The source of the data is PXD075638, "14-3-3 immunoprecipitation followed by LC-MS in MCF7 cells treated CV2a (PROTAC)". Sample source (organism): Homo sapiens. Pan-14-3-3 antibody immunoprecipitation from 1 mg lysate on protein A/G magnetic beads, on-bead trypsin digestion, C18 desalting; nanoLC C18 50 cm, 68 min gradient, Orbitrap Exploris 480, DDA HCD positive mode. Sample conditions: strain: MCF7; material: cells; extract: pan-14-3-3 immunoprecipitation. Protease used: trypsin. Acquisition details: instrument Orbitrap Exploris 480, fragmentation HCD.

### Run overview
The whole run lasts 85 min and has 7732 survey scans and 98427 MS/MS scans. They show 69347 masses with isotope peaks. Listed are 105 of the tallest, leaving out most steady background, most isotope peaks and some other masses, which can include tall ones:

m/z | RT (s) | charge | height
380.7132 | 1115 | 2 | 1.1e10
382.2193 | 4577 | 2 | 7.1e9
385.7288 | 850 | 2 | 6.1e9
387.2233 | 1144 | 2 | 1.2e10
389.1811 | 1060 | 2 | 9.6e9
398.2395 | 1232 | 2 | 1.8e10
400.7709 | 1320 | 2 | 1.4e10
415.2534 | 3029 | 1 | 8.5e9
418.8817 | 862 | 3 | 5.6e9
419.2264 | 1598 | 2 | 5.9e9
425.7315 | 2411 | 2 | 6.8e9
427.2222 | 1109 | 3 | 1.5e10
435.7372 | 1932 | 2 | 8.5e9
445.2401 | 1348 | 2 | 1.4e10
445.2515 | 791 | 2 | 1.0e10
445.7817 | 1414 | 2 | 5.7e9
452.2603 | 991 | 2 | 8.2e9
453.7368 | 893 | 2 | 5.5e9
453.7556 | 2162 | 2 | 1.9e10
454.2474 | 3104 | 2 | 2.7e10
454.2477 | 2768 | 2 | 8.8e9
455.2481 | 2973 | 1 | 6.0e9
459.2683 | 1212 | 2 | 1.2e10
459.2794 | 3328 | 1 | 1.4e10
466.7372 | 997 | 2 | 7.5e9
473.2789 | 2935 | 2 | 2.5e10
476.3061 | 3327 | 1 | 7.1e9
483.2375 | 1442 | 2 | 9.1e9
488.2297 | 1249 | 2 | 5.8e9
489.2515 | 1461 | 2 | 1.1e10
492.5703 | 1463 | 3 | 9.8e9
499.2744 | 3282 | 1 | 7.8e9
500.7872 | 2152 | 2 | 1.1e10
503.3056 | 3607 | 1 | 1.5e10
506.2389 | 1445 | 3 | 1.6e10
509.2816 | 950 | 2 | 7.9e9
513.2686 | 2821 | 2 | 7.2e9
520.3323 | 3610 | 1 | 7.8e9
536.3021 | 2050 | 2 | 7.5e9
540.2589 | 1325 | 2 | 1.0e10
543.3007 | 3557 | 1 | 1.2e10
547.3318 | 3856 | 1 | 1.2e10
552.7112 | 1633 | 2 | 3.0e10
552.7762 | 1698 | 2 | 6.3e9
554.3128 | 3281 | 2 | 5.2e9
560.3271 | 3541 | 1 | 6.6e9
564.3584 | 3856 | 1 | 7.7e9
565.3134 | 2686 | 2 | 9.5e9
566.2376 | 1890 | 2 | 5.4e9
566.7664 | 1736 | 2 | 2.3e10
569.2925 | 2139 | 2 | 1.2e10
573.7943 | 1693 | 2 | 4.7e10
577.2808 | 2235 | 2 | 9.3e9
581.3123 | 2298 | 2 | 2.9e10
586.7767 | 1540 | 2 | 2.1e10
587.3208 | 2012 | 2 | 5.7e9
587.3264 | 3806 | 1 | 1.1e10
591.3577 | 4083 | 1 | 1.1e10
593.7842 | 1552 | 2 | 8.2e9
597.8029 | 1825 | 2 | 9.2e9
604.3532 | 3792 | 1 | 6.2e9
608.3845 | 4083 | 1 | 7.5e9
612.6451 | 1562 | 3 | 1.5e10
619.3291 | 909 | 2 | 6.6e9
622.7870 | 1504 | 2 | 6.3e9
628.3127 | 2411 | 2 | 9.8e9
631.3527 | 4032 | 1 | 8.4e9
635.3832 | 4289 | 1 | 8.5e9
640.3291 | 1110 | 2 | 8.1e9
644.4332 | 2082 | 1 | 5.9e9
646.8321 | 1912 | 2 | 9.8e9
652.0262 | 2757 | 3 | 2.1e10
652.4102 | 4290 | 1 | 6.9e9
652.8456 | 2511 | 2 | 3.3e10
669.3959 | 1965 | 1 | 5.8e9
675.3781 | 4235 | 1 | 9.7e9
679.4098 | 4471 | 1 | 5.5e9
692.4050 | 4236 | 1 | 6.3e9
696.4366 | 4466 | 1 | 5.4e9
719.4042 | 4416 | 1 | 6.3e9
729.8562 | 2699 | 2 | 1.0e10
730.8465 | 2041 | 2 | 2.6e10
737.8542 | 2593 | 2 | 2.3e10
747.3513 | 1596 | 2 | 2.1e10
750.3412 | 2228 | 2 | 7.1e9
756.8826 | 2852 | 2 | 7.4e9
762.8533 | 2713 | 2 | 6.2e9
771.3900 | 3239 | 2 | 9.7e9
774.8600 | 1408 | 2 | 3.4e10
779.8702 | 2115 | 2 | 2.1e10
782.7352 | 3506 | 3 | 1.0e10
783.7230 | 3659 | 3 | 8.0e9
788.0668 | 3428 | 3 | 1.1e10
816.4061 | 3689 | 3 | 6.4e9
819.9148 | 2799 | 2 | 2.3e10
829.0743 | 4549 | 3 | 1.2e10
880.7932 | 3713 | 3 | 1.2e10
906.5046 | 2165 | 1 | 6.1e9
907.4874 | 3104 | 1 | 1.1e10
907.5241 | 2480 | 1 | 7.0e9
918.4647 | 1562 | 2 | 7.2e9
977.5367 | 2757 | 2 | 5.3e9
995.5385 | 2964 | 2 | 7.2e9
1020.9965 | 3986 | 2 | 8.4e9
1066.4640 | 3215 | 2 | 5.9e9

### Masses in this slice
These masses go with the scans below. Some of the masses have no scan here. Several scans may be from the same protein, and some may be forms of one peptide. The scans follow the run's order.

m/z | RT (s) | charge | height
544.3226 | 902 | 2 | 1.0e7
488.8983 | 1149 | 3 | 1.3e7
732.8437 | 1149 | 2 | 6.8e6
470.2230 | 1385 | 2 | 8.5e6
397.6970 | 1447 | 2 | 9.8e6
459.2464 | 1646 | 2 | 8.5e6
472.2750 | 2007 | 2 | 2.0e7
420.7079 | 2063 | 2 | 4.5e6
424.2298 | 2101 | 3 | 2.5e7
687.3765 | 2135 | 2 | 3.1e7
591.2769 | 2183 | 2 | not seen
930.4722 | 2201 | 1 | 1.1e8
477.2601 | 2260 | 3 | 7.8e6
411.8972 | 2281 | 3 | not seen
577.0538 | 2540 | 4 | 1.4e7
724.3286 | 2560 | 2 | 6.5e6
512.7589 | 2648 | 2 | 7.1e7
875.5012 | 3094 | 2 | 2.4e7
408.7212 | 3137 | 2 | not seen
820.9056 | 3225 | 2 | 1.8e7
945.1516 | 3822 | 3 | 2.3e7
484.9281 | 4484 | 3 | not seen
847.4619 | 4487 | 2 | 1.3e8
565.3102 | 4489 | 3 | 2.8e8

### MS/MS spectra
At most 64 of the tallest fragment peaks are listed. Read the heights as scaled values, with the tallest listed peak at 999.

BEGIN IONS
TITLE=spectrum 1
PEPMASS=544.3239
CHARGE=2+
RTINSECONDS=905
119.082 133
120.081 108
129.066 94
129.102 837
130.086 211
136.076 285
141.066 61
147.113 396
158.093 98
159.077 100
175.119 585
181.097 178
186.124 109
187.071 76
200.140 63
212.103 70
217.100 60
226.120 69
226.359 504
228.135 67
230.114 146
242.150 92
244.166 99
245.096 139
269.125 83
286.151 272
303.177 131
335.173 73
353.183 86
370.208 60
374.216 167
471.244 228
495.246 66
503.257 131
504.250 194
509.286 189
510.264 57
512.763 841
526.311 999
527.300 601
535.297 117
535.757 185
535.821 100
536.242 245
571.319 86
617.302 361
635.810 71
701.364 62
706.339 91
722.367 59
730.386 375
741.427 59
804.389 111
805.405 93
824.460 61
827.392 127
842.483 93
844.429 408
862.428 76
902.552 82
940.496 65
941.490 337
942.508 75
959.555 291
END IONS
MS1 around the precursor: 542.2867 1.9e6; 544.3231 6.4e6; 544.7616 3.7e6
Putative peptide: KGSGAILNTVK, probability 90%
Source protein: DENN domain-containing protein 1A (DENND1A, Q8TEH3)
What each peak is: 147.113 y(1) | 959.555 y(10) | 186.124 b(2) | 741.427 b(8) | 842.483 b(9) | 129.102 y(1)-H2O | 130.086 y(1)-NH3 | 824.460 b(9)-H2O | 535.821 p-NH3++

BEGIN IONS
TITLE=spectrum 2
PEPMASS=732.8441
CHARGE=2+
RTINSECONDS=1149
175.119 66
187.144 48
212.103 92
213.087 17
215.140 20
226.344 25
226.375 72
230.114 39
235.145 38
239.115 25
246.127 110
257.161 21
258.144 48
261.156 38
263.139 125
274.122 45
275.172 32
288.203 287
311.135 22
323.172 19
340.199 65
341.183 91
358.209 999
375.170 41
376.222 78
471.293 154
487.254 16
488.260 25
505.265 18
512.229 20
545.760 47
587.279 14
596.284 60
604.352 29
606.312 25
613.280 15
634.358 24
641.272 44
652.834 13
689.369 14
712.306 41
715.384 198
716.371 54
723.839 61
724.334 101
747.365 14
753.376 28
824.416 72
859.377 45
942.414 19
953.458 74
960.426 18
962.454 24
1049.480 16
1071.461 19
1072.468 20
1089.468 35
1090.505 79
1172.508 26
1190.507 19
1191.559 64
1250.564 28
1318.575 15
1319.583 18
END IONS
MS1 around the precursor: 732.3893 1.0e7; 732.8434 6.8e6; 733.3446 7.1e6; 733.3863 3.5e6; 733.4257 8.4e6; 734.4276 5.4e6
Putative peptide: C[Carbamidomethyl]LTHEAFTETQK, probability 99%
Source protein: Protein Smaug homolog 2 (SAMD4B, Q5PRF9)
What each peak is: 275.172 y(2) | 376.222 y(3) | 505.265 y(4) | 606.312 y(5) | 753.376 y(6) | 824.416 y(7) | 953.458 y(8) | 1090.505 y(9) | 545.760 y(9)++ | 1191.559 y(10) | 596.284 y(10)++ | 652.834 y(11)++ | 274.122 b(2) | 375.170 b(3) | 512.229 b(4) | 641.272 b(5) | 712.306 b(6) | 859.377 b(7) | 960.426 b(8) | 1089.468 b(9) | 1190.507 b(10) | 1318.575 b(11) | 257.161 y(2)-H2O | 258.144 y(2)-NH3 | 358.209 y(3)-H2O | 487.254 y(4)-H2O | 587.279 y(10)-H2O++ | 942.414 b(8)-H2O | 1071.461 b(9)-H2O | 1172.508 b(10)-H2O | 246.127 a(2) | 613.280 a(5) | 723.839 p-H2O++ | 724.334 p-NH3++ | 187.144 internal LT-CO | 212.103 internal TQ-H2O | 215.140 internal LT | 230.114 internal TQ | 239.115 internal TH | 1072.468 b(9)-H2O M+1 | 1319.583 b(11) M+1

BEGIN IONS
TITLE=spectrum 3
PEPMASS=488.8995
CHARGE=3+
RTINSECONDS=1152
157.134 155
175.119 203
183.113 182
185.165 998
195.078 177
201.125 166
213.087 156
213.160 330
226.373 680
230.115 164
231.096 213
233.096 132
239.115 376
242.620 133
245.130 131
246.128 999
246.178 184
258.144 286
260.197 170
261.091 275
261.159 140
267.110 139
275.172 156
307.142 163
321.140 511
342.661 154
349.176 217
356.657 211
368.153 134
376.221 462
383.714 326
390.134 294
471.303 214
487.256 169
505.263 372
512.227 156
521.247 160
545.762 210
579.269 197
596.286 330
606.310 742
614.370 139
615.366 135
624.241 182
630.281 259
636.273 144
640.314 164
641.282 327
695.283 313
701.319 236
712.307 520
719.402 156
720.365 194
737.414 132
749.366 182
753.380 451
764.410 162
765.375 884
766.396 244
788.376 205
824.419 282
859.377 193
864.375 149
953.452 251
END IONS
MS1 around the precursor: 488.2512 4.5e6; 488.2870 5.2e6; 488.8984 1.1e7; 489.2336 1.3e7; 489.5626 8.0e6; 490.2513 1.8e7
Same neutral mass as scan 2, in a different charge state and at about the same time. Shared peaks include that scan's y(3), y(4), y(5), y(6), y(7), y(8), y(9)++ and y(10)++.
Putative peptide: C[Carbamidomethyl]LTHEAFTETQK, probability 99%
Source protein: Protein Smaug homolog 2 (SAMD4B, Q5PRF9)
What each peak is: 275.172 y(2) | 376.221 y(3) | 505.263 y(4) | 606.310 y(5) | 753.380 y(6) | 824.419 y(7) | 953.452 y(8) | 545.762 y(9)++ | 596.286 y(10)++ | 512.227 b(4) | 321.140 b(5)++ | 712.307 b(6) | 356.657 b(6)++ | 859.377 b(7) | 258.144 y(2)-NH3 | 487.256 y(4)-H2O | 246.128 a(2)

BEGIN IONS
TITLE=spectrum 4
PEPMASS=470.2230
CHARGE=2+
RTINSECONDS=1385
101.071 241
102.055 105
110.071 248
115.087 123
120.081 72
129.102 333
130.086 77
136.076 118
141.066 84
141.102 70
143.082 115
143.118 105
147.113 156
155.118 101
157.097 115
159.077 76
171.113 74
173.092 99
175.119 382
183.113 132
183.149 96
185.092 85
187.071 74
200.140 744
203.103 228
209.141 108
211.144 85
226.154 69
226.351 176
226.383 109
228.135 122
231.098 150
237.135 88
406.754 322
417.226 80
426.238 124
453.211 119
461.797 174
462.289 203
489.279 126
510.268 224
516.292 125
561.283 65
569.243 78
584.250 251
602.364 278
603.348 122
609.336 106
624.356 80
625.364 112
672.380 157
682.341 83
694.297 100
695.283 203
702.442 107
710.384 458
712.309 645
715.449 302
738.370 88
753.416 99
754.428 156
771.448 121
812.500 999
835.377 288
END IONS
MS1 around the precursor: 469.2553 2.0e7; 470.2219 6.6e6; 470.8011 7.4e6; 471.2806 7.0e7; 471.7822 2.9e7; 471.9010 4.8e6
Putative peptide: NIQMYDR, probability 95%
Source protein: Reticulocalbin-2 (RCN2, Q14257)
What each peak is: 175.119 y(1) | 453.211 y(3) | 584.250 y(4) | 712.309 y(5) | 228.135 b(2) | 694.297 y(5)-H2O | 695.283 y(5)-NH3 | 200.140 a(2) | 101.071 imm Q | 136.076 imm Y

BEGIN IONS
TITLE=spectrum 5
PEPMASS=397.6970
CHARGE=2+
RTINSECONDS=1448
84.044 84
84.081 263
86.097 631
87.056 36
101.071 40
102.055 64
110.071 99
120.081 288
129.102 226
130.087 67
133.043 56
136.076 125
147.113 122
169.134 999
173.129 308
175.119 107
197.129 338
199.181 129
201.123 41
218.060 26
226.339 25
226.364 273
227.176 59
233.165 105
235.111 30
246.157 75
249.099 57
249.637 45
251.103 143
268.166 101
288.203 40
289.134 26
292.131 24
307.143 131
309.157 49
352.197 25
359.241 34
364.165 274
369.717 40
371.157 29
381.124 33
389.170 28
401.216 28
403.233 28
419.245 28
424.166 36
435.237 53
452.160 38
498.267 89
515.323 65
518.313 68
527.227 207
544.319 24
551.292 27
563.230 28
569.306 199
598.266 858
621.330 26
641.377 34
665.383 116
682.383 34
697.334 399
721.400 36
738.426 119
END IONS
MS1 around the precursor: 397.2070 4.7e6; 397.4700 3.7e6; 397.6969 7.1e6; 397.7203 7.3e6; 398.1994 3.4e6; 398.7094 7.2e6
Putative peptide: PVAYGC[Carbamidomethyl]K, probability 99%
Source protein: 6-phosphofructo-2-kinase/fructose-2,6-bisphosphatase 2 (PFKFB2, O60825) (or a close relative)
What each peak is: 147.113 y(1) | 307.143 y(2) | 364.165 y(3) | 527.227 y(4) | 598.266 y(5) | 697.334 y(6) | 197.129 b(2) | 268.166 b(3) | 129.102 y(1)-H2O | 130.087 y(1)-NH3 | 289.134 y(2)-H2O | 169.134 a(2) | 218.060 internal GC[Carbamidomethyl] | 292.131 internal AYG | 381.124 internal YGC[Carbamidomethyl] | 452.160 internal AYGC[Carbamidomethyl] | 84.081 imm K-NH3 | 133.043 imm C(cam) | 136.076 imm Y

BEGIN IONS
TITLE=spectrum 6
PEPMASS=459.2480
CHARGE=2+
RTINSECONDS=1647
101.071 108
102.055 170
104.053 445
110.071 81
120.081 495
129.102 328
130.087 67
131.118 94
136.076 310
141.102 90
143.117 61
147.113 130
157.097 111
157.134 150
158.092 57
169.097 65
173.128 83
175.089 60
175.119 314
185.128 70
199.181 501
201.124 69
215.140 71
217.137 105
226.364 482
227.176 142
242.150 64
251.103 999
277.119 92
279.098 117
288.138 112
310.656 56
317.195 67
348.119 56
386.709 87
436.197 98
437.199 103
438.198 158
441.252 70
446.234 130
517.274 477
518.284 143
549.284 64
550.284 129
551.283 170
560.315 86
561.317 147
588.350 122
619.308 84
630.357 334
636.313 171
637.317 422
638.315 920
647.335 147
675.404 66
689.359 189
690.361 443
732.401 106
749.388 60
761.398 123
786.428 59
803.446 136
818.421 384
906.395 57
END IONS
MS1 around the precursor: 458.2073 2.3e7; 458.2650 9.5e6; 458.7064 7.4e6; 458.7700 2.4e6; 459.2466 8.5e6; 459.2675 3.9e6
Putative peptide: VGMLAEAAR, probability 99%
Source protein: Sterol regulatory element-binding protein 1 (SREBF1, P36956)
What each peak is: 175.119 y(1) | 317.195 y(3) | 446.234 y(4) | 517.274 y(5) | 630.357 y(6) | 761.398 y(7) | 818.421 y(8) | 157.097 b(2) | 288.138 b(3) | 158.092 y(1)-NH3 | 129.102 a(2) | 102.055 imm E | 104.053 imm M

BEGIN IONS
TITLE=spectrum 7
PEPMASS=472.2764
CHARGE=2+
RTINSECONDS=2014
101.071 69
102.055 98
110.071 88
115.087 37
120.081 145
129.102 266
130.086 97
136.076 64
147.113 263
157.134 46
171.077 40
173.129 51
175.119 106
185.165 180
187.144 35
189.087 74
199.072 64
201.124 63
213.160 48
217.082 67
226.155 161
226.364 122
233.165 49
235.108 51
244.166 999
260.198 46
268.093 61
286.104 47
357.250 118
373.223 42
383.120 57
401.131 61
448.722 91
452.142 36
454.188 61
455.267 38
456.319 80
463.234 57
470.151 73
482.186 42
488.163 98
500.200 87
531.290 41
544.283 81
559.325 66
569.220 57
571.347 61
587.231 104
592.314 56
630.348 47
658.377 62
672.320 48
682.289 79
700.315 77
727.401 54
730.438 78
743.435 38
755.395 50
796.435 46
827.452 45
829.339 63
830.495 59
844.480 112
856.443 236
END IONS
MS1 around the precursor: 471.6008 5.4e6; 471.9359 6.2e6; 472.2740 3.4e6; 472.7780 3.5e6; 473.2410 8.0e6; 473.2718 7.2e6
Putative peptide: VNDEIIIK, probability 90%
Source protein: Plastin-1 (PLS1, Q14651)
What each peak is: 147.113 y(1) | 260.198 y(2) | 730.438 y(6) | 844.480 y(7) | 129.102 y(1)-H2O | 130.086 y(1)-NH3 | 827.452 y(7)-NH3 | 102.055 imm E

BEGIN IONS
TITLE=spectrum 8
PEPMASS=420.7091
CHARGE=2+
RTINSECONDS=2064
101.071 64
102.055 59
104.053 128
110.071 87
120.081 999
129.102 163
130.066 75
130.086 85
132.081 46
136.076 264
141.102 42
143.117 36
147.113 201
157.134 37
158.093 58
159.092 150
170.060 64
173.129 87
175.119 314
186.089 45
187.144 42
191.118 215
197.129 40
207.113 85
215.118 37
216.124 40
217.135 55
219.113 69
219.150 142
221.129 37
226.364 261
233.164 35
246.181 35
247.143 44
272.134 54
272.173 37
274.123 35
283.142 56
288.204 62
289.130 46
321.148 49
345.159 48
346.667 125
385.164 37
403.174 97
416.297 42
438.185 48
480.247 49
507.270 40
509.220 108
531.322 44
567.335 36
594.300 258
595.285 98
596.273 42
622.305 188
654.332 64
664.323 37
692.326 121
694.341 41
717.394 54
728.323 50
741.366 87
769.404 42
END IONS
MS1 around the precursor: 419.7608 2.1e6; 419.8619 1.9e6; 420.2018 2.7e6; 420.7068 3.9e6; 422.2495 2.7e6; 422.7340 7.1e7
Putative peptide: AFLAC[Carbamidomethyl]MK, probability 95%
Source protein: Constitutive coactivator of PPAR-gamma-like protein 2 (FAM120C, Q9NX05)
What each peak is: 147.113 y(1) | 438.185 y(3) | 509.220 y(4) | 622.305 y(5) | 219.113 b(2) | 129.102 y(1)-H2O | 130.086 y(1)-NH3 | 191.118 a(2) | 345.159 internal LAC[Carbamidomethyl] | 104.053 imm M | 120.081 imm F

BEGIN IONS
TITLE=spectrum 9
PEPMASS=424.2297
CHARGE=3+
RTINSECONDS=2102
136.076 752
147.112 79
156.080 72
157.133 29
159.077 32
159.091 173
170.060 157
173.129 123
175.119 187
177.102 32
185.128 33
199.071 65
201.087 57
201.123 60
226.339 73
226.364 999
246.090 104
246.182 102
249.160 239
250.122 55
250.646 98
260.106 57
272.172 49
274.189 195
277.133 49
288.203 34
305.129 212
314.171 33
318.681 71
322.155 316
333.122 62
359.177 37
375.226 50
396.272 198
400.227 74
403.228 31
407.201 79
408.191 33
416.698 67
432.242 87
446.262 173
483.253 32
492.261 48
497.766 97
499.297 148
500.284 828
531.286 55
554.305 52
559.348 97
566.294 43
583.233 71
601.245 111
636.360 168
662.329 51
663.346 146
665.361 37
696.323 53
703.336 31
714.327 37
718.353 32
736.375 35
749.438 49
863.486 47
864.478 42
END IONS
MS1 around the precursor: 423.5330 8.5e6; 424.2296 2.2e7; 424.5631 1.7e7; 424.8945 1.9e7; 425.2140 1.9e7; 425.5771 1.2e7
Putative peptide: YLMNIHVQPR, probability 99%
Source protein: 6-phosphofructo-2-kinase/fructose-2,6-bisphosphatase 2 (PFKFB2, O60825) (or a close relative)
What each peak is: 175.119 y(1) | 272.172 y(2) | 400.227 y(3) | 499.297 y(4) | 636.360 y(5) | 318.681 y(5)++ | 749.438 y(6) | 375.226 y(6)++ | 863.486 y(7) | 432.242 y(7)++ | 497.766 y(8)++ | 554.305 y(9)++ | 408.191 b(3) | 249.160 a(2) | 136.076 imm Y

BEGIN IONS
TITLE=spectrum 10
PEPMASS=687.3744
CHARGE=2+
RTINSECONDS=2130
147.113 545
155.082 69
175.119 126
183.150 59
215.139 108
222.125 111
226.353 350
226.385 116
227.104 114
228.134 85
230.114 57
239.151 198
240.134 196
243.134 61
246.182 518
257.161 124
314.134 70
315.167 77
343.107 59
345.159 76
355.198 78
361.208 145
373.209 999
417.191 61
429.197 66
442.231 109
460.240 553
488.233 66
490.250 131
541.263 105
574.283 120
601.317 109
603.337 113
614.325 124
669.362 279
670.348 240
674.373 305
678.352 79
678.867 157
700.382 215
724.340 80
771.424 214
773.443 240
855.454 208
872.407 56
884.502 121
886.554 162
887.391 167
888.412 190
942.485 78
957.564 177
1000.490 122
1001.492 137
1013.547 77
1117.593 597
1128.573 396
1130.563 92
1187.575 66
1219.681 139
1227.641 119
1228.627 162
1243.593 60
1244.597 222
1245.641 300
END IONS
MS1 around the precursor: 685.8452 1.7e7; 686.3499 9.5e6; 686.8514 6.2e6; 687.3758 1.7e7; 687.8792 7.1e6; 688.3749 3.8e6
Putative peptide: KQC[Carbamidomethyl]ALVALEDVK, probability 99%
Source protein: 6-phosphofructo-2-kinase/fructose-2,6-bisphosphatase 2 (PFKFB2, O60825)
What each peak is: 147.113 y(1) | 246.182 y(2) | 361.208 y(3) | 490.250 y(4) | 603.337 y(5) | 674.373 y(6) | 773.443 y(7) | 957.564 y(9) | 1117.593 y(10) | 1245.641 y(11) | 257.161 b(2) | 417.191 b(3) | 488.233 b(4) | 601.317 b(5) | 700.382 b(6) | 771.424 b(7) | 884.502 b(8) | 1013.547 b(9) | 1128.573 b(10) | 1227.641 b(11) | 614.325 b(11)++ | 1228.627 y(11)-NH3 | 239.151 b(2)-H2O | 240.134 b(2)-NH3 | 678.867 p-NH3++ | 215.139 internal LE-CO | 243.134 internal LE | 345.159 internal C[Carbamidomethyl]AL | 429.197 internal ALED

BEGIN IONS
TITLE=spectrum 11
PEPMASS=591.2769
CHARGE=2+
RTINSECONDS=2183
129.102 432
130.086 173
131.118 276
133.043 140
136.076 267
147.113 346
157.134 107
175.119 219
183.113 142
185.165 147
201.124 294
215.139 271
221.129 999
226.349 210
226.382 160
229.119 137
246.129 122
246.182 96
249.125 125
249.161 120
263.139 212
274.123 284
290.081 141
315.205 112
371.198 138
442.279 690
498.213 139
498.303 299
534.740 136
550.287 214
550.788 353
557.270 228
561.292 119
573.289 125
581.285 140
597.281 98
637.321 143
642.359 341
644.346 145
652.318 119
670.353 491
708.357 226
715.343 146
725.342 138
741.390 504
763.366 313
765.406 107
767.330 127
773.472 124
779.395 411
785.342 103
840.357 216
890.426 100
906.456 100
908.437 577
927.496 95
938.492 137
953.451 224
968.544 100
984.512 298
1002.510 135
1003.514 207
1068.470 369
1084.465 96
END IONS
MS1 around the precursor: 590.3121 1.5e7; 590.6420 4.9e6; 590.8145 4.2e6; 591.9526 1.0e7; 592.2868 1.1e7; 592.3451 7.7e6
Putative peptide: IC[Carbamidomethyl]EAAFDEVK, probability 99%
Source protein: Lamina-associated polypeptide 2, isoform alpha (TMPO, P42166)
What each peak is: 147.113 y(1) | 246.182 y(2) | 637.321 y(5) | 708.357 y(6) | 779.395 y(7) | 908.437 y(8) | 1068.470 y(9) | 534.740 y(9)++ | 274.123 b(2) | 129.102 y(1)-H2O | 130.086 y(1)-NH3 | 890.426 y(8)-H2O | 246.129 a(2) | 133.043 imm C(cam)

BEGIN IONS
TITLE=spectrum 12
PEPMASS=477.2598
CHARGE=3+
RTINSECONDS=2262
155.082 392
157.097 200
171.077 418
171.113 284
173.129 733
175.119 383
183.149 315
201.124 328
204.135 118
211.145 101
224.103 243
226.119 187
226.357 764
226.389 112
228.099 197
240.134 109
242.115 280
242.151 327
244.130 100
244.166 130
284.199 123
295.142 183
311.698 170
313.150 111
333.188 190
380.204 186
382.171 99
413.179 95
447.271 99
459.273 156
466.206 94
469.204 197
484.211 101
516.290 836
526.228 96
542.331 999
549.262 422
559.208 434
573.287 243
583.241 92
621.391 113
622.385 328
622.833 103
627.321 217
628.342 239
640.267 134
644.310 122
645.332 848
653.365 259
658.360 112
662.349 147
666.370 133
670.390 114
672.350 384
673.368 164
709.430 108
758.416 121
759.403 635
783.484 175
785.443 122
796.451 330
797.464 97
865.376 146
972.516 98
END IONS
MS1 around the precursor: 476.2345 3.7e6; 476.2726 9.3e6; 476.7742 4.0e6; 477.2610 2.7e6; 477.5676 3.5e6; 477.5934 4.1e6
Putative peptide: SLEKDVLEGGNLR, probability 99%
Source protein: Protein Smaug homolog 2 (SAMD4B, Q5PRF9)
What each peak is: 175.119 y(1) | 459.273 y(4) | 516.290 y(5) | 645.332 y(6) | 758.416 y(7) | 972.516 y(9) | 201.124 b(2) | 573.287 b(5) | 672.350 b(6) | 785.443 b(7) | 627.321 y(6)-H2O | 173.129 a(2)
Another precursor seems to contribute: HGFC[Carbamidomethyl]GIPITDTGR/3 at m/z 477.57, with 333.188 y(3) | 549.262 y(5) | 559.208 b(5) | 662.349 y(6) | 759.403 y(7)

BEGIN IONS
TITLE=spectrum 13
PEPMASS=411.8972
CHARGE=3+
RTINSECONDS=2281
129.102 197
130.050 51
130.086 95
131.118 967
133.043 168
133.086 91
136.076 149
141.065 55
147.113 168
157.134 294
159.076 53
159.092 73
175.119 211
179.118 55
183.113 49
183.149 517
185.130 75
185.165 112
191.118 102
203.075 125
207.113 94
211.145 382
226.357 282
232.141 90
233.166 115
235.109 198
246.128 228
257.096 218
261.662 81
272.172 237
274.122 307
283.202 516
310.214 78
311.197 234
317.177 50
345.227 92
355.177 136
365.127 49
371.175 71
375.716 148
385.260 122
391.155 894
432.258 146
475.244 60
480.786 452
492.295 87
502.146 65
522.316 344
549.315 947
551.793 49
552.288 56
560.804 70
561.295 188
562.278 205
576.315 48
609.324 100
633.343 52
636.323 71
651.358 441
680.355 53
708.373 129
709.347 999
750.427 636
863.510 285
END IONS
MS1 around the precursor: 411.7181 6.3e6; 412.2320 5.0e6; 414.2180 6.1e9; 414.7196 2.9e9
Putative peptide: LC[Carbamidomethyl]PLVEHLPR, probability 99%
Source protein: Sterol regulatory element-binding protein 1 (SREBF1, P36956)
What each peak is: 175.119 y(1) | 272.172 y(2) | 385.260 y(3) | 522.316 y(4) | 261.662 y(4)++ | 651.358 y(5) | 750.427 y(6) | 375.716 y(6)++ | 863.510 y(7) | 432.258 y(7)++ | 480.786 y(8)++ | 560.804 y(9)++ | 274.122 b(2) | 371.175 b(3) | 633.343 y(5)-H2O | 317.177 y(5)-H2O++ | 551.793 y(9)-H2O++ | 552.288 y(9)-NH3++ | 246.128 a(2) | 310.214 internal PLV | 576.315 internal PLVEH | 133.043 imm C(cam)

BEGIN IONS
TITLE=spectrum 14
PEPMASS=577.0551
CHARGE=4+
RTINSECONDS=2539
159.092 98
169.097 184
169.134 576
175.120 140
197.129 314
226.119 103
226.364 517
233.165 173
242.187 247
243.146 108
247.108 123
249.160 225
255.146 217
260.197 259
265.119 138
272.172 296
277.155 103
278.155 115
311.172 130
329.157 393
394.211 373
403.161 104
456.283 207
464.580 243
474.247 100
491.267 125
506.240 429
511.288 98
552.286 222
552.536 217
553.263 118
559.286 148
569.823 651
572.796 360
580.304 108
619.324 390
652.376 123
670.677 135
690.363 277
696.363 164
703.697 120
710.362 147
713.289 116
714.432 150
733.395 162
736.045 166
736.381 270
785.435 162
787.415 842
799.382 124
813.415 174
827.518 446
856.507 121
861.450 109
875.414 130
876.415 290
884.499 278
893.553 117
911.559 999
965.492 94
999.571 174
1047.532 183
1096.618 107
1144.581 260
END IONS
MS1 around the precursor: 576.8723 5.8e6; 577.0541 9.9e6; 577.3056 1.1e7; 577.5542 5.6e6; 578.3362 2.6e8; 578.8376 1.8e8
Putative peptide: VPVNWSHVNKPPYPALGGNMK, probability 99%
Source protein: Plastin-1 (PLS1, Q14651)
What each peak is: 278.155 y(2) | 506.240 y(5) | 619.324 y(6) | 690.363 y(7) | 787.415 y(8) | 394.211 y(8)++ | 1047.532 y(10) | 1144.581 y(11) | 572.796 y(11)++ | 670.677 y(18)+++ | 703.697 y(19)+++ | 736.045 y(20)+++ | 552.286 y(20)++++ | 197.129 b(2) | 169.134 a(2) | 311.172 internal PVN | 159.092 imm W | 552.536 y(20)++++ M+1 | 736.381 y(20)+++ M+1

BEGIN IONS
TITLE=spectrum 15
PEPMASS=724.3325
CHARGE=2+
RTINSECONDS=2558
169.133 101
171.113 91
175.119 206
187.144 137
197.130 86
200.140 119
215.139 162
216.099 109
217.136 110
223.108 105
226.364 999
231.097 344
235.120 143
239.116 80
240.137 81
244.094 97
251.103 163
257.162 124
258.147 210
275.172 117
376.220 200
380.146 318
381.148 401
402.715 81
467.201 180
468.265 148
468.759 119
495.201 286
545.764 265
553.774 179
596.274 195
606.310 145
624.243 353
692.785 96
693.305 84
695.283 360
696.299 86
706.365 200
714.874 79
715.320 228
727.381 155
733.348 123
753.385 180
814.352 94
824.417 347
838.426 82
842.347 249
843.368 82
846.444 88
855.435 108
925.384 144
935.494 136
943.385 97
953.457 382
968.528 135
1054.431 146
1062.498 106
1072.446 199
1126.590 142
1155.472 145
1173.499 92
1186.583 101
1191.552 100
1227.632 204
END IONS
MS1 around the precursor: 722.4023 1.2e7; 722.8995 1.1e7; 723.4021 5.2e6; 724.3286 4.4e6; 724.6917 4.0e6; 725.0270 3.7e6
Relative to scan 2, the neutral mass is about 17.02 Da lighter. Shared peaks include scan 2's y(3), y(5), y(6), y(7), y(8), y(9)++, y(10) and y(10)++. Moved by the same mass: scan 2's b(4) to 495.201, b(5) to 624.243, b(6) to 695.283, b(7) to 842.347, b(8) to 943.385.
Putative peptide: C[Pyro-carbamidomethyl]LTHEAFTETQK, probability 75%; or something else, probability 25%
Source protein: Protein Smaug homolog 2 (SAMD4B, Q5PRF9), if the peptide is right
What each peak is: 275.172 y(2) | 376.220 y(3) | 606.310 y(5) | 753.385 y(6) | 824.417 y(7) | 953.457 y(8) | 545.764 y(9)++ | 1191.552 y(10) | 596.274 y(10)++ | 495.201 b(4) | 624.243 b(5) | 695.283 b(6) | 842.347 b(7) | 943.385 b(8) | 1072.446 b(9) | 1173.499 b(10) | 257.162 y(2)-H2O | 258.147 y(2)-NH3 | 925.384 b(8)-H2O | 1054.431 b(9)-H2O | 1155.472 b(10)-H2O | 814.352 a(7) | 715.320 p-H2O++

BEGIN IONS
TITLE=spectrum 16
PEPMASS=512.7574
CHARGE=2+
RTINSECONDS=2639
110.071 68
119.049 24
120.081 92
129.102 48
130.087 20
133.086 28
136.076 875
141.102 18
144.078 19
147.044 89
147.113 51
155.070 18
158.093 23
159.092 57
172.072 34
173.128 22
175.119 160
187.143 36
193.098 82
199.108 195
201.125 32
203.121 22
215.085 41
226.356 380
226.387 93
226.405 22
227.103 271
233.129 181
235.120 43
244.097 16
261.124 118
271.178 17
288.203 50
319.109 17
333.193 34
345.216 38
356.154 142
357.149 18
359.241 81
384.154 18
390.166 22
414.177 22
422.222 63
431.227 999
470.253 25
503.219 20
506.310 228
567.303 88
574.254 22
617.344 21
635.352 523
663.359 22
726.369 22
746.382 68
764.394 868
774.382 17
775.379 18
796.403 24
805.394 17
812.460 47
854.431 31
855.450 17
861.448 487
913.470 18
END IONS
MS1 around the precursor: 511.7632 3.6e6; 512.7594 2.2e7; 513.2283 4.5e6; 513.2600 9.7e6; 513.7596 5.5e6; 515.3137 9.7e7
Putative peptide: YPEEFALR, probability 99%
Source protein: 6-phosphofructo-2-kinase/fructose-2,6-bisphosphatase 2 (PFKFB2, O60825) (or a close relative)
What each peak is: 175.119 y(1) | 288.203 y(2) | 359.241 y(3) | 506.310 y(4) | 635.352 y(5) | 764.394 y(6) | 861.448 y(7) | 431.227 y(7)++ | 261.124 b(2) | 390.166 b(3) | 158.093 y(1)-NH3 | 271.178 y(2)-NH3 | 617.344 y(5)-H2O | 746.382 y(6)-H2O | 422.222 y(7)-H2O++ | 233.129 a(2) | 199.108 internal PE-CO | 227.103 internal PE | 574.254 internal PEEFA | 120.081 imm F | 136.076 imm Y

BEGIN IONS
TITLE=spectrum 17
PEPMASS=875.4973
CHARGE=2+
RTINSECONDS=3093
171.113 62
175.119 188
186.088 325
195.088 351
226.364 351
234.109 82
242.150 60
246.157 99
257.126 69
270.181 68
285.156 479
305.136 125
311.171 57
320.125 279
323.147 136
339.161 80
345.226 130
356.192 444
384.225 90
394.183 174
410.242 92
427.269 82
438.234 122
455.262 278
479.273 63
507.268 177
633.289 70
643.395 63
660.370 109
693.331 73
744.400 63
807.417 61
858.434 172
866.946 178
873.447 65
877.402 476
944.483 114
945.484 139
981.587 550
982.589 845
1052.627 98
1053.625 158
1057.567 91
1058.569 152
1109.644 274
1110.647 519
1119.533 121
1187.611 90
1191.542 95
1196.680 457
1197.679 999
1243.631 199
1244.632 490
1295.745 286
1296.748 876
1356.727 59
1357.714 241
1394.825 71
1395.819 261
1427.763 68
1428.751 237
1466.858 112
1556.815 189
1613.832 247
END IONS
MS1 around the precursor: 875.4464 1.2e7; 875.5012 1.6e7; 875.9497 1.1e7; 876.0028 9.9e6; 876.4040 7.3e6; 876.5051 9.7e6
Putative peptide: ANVAVVSGAPLQGQLVAR, probability 90%
Source protein: Syntenin-1 (SDCBP, O00560)
What each peak is: 175.119 y(1) | 246.157 y(2) | 345.226 y(3) | 643.395 y(6) | 981.587 y(9) | 1052.627 y(10) | 1109.644 y(11) | 1196.680 y(12) | 1295.745 y(13) | 1394.825 y(14) | 186.088 b(2) | 285.156 b(3) | 356.192 b(4) | 455.262 b(5) | 438.234 b(5)-NH3 | 427.269 a(5) | 270.181 internal VAV | 384.225 internal NVAV | 410.242 internal APLQ
Another precursor seems to contribute: HGQALGELAEQLEQAR/2 at m/z 875.45, with 195.088 b(2) | 323.147 b(3) | 394.183 b(4) | 507.268 b(5) | 693.331 b(7) | 744.400 y(6) | 873.447 y(7) | 944.483 y(8) | 1057.567 y(9) | 1243.631 y(11)

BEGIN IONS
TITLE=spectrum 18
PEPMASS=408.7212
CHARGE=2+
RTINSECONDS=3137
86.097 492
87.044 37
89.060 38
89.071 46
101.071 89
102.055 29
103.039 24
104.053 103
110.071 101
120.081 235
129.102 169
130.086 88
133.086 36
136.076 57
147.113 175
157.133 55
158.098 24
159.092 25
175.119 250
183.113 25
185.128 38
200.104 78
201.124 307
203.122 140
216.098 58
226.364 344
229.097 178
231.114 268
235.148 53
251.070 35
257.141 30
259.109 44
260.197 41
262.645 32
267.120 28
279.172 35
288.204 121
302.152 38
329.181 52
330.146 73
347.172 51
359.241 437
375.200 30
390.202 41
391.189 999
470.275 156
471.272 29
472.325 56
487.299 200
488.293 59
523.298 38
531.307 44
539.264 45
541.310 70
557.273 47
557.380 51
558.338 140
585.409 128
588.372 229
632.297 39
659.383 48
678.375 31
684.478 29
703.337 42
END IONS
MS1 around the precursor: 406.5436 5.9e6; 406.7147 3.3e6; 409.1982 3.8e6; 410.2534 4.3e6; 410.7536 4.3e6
Putative peptide: [Gln->pyro-Glu]-QFAQALR, probability 99%
Source protein: 6-phosphofructo-2-kinase/fructose-2,6-bisphosphatase 2 (PFKFB2, O60825)
What each peak is: 175.119 y(1) | 288.204 y(2) | 359.241 y(3) | 487.299 y(4) | 558.338 y(5) | 259.109 b(2) | 330.146 b(3) | 470.275 y(4)-NH3 | 541.310 y(5)-NH3 | 231.114 a(2) | 302.152 a(3) | 347.172 internal FAQ | 86.097 imm L/I | 101.071 imm Q | 120.081 imm F

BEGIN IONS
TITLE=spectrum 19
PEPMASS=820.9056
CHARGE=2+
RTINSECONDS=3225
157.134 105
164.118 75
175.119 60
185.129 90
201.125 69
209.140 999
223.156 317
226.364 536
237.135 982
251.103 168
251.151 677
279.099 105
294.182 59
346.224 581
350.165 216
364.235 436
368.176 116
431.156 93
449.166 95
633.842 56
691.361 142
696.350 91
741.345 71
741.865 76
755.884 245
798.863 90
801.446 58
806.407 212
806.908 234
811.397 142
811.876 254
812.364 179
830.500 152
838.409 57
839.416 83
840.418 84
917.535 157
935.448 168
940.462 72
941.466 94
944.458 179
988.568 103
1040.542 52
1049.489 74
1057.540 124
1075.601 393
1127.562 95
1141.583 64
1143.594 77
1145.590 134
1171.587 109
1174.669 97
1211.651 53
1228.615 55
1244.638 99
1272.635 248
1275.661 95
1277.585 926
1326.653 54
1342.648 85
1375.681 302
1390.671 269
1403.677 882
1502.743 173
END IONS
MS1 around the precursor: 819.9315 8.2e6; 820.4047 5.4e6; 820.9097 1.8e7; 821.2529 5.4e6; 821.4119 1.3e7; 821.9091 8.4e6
Putative peptide: HLIPMNPNDDSLFK, probability 90%
Source protein: Plastin-1 (PLS1, Q14651)
What each peak is: 294.182 y(2) | 935.448 y(8) | 1049.489 y(9) | 1277.585 y(11) | 1390.671 y(12) | 251.151 b(2) | 364.235 b(3) | 346.224 b(3)-H2O | 223.156 a(2)

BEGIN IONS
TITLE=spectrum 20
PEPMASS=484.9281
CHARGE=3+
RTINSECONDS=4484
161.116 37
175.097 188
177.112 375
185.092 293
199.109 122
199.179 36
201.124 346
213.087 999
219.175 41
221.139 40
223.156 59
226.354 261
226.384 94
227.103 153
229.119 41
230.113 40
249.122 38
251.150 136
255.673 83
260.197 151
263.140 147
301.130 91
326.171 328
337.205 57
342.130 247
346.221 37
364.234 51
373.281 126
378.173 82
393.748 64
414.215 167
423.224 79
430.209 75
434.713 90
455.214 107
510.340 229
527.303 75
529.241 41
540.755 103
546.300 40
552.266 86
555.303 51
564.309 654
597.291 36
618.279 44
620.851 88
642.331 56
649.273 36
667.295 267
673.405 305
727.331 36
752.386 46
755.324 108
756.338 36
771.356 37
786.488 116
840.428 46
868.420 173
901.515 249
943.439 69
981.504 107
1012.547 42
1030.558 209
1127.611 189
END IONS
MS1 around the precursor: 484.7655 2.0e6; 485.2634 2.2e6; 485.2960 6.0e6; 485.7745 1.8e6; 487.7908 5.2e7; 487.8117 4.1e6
Putative peptide: PDLPEDLYHLIK, probability 99%
Source protein: Small ribosomal subunit protein uS15 (RPS13, P62277)
What each peak is: 260.197 y(2) | 373.281 y(3) | 510.340 y(4) | 255.673 y(4)++ | 673.405 y(5) | 337.205 y(5)++ | 786.488 y(6) | 393.748 y(6)++ | 901.515 y(7) | 1030.558 y(8) | 1127.611 y(9) | 564.309 y(9)++ | 620.851 y(10)++ | 213.087 b(2) | 326.171 b(3) | 423.224 b(4) | 552.266 b(5) | 667.295 b(6) | 943.439 b(8) | 540.755 b(9)++ | 597.291 b(10)++ | 1012.547 y(8)-H2O | 555.303 y(9)-H2O++ | 185.092 a(2) | 199.109 internal PE-CO | 201.124 internal DL-CO | 223.156 internal HL-CO | 227.103 internal PE | 229.119 internal DL | 251.150 internal HL | 301.130 internal YH | 342.130 internal PED | 364.234 internal HLI | 414.215 internal LYH | 455.214 internal DLPE | 529.241 internal DLYH | 618.279 internal PEDLY

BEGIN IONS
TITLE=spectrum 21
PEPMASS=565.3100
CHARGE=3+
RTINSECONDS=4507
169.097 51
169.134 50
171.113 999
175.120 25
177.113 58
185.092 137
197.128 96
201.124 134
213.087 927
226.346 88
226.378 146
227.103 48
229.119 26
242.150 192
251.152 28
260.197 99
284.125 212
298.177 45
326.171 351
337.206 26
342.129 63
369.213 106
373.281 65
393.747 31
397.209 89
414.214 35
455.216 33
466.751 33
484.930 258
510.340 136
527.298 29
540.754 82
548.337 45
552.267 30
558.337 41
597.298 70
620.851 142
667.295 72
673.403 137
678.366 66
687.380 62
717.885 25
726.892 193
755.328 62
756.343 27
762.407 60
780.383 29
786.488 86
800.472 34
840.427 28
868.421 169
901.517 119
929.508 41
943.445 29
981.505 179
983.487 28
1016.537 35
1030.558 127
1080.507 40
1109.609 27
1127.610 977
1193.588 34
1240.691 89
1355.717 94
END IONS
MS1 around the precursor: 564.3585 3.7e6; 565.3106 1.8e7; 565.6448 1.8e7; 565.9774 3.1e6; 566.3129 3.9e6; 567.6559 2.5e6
Compared with scan 20, the neutral mass is about 241.15 Da heavier. Recurring here: scan 20's y(5), y(5)++, y(6), y(6)++, y(7), y(8), y(9) and y(10)++.
Putative peptide: GLAPDLPEDLYHLIK, probability 99%
Source protein: Small ribosomal subunit protein uS15 (RPS13, P62277)
What each peak is: 260.197 y(2) | 373.281 y(3) | 510.340 y(4) | 673.403 y(5) | 337.206 y(5)++ | 786.488 y(6) | 393.747 y(6)++ | 901.517 y(7) | 1030.558 y(8) | 1127.610 y(9) | 1240.691 y(10) | 620.851 y(10)++ | 1355.717 y(11) | 678.366 y(11)++ | 726.892 y(12)++ | 484.930 y(12)+++ | 762.407 y(13)++ | 171.113 b(2) | 242.150 b(3) | 1109.609 y(9)-H2O | 717.885 y(12)-H2O++ | 169.097 internal AP | 185.092 internal PD-CO | 201.124 internal DL-CO | 213.087 internal PD | 227.103 internal PE | 229.119 internal DL | 251.152 internal HL | 284.125 internal APD | 326.171 internal PDL | 342.129 internal PED | 397.209 internal LAPD | 414.214 internal LYH | 455.216 internal DLPE | 527.298 internal LYHL | 552.267 internal PDLPE | 667.295 internal PDLPED

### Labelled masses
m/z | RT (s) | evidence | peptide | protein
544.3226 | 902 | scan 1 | KGSGAILNTVK | DENND1A
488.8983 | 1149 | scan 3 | C[Carbamidomethyl]LTHEAFTETQK | SAMD4B
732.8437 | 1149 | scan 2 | C[Carbamidomethyl]LTHEAFTETQK | SAMD4B
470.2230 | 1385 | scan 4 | NIQMYDR | RCN2
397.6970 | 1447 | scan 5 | PVAYGC[Carbamidomethyl]K | PFKFB2 (or a close relative)
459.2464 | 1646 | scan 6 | VGMLAEAAR | SREBF1
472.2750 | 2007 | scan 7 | VNDEIIIK | PLS1
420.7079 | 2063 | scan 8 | AFLAC[Carbamidomethyl]MK | FAM120C
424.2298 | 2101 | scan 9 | YLMNIHVQPR | PFKFB2 (or a close relative)
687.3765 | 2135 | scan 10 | KQC[Carbamidomethyl]ALVALEDVK | PFKFB2
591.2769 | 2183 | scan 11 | IC[Carbamidomethyl]EAAFDEVK | TMPO
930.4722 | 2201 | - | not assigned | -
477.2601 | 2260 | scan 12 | SLEKDVLEGGNLR | SAMD4B
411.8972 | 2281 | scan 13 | LC[Carbamidomethyl]PLVEHLPR | SREBF1
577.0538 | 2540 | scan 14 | VPVNWSHVNKPPYPALGGNMK | PLS1
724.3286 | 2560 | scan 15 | C[Pyro-carbamidomethyl]LTHEAFTETQK (uncertain) | SAMD4B, if the peptide is right
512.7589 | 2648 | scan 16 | YPEEFALR | PFKFB2 (or a close relative)
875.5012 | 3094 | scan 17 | ANVAVVSGAPLQGQLVAR | SDCBP
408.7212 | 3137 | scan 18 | [Gln->pyro-Glu]-QFAQALR | PFKFB2
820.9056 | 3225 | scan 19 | HLIPMNPNDDSLFK | PLS1
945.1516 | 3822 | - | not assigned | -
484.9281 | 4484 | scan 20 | PDLPEDLYHLIK | RPS13
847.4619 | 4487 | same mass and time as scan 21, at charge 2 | GLAPDLPEDLYHLIK | RPS13
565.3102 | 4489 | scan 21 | GLAPDLPEDLYHLIK | RPS13

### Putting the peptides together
- Scans 2, 3 and 12: 2 peptides of Protein Smaug homolog 2 (SAMD4B, Q5PRF9). These scans cover residues 365-377 and 506-517 of its 694 residues. Scan 15 may belong here too.
- Scans 5, 9, 10, 16 and 18: 5 peptides of 6-phosphofructo-2-kinase/fructose-2,6-bisphosphatase 2 (PFKFB2, O60825). These scans cover residues 103-114, 241-250, 280-286, 344-351 and 425-431 of its 505 residues. 3 of the peptides could also come from a close relative.
- Scans 6 and 13: 2 peptides of Sterol regulatory element-binding protein 1 (SREBF1, P36956). These scans cover residues 897-906 and 1109-1117 of its 1147 residues.
- Scans 7, 14 and 19: 3 peptides of Plastin-1 (PLS1, Q14651). These scans cover residues 144-157, 436-456 and 517-524 of its 629 residues.
- Scans 20 and 21: 2 peptides of Small ribosomal subunit protein uS15 (RPS13, P62277). These scans cover residues 79-93 of its 151 residues.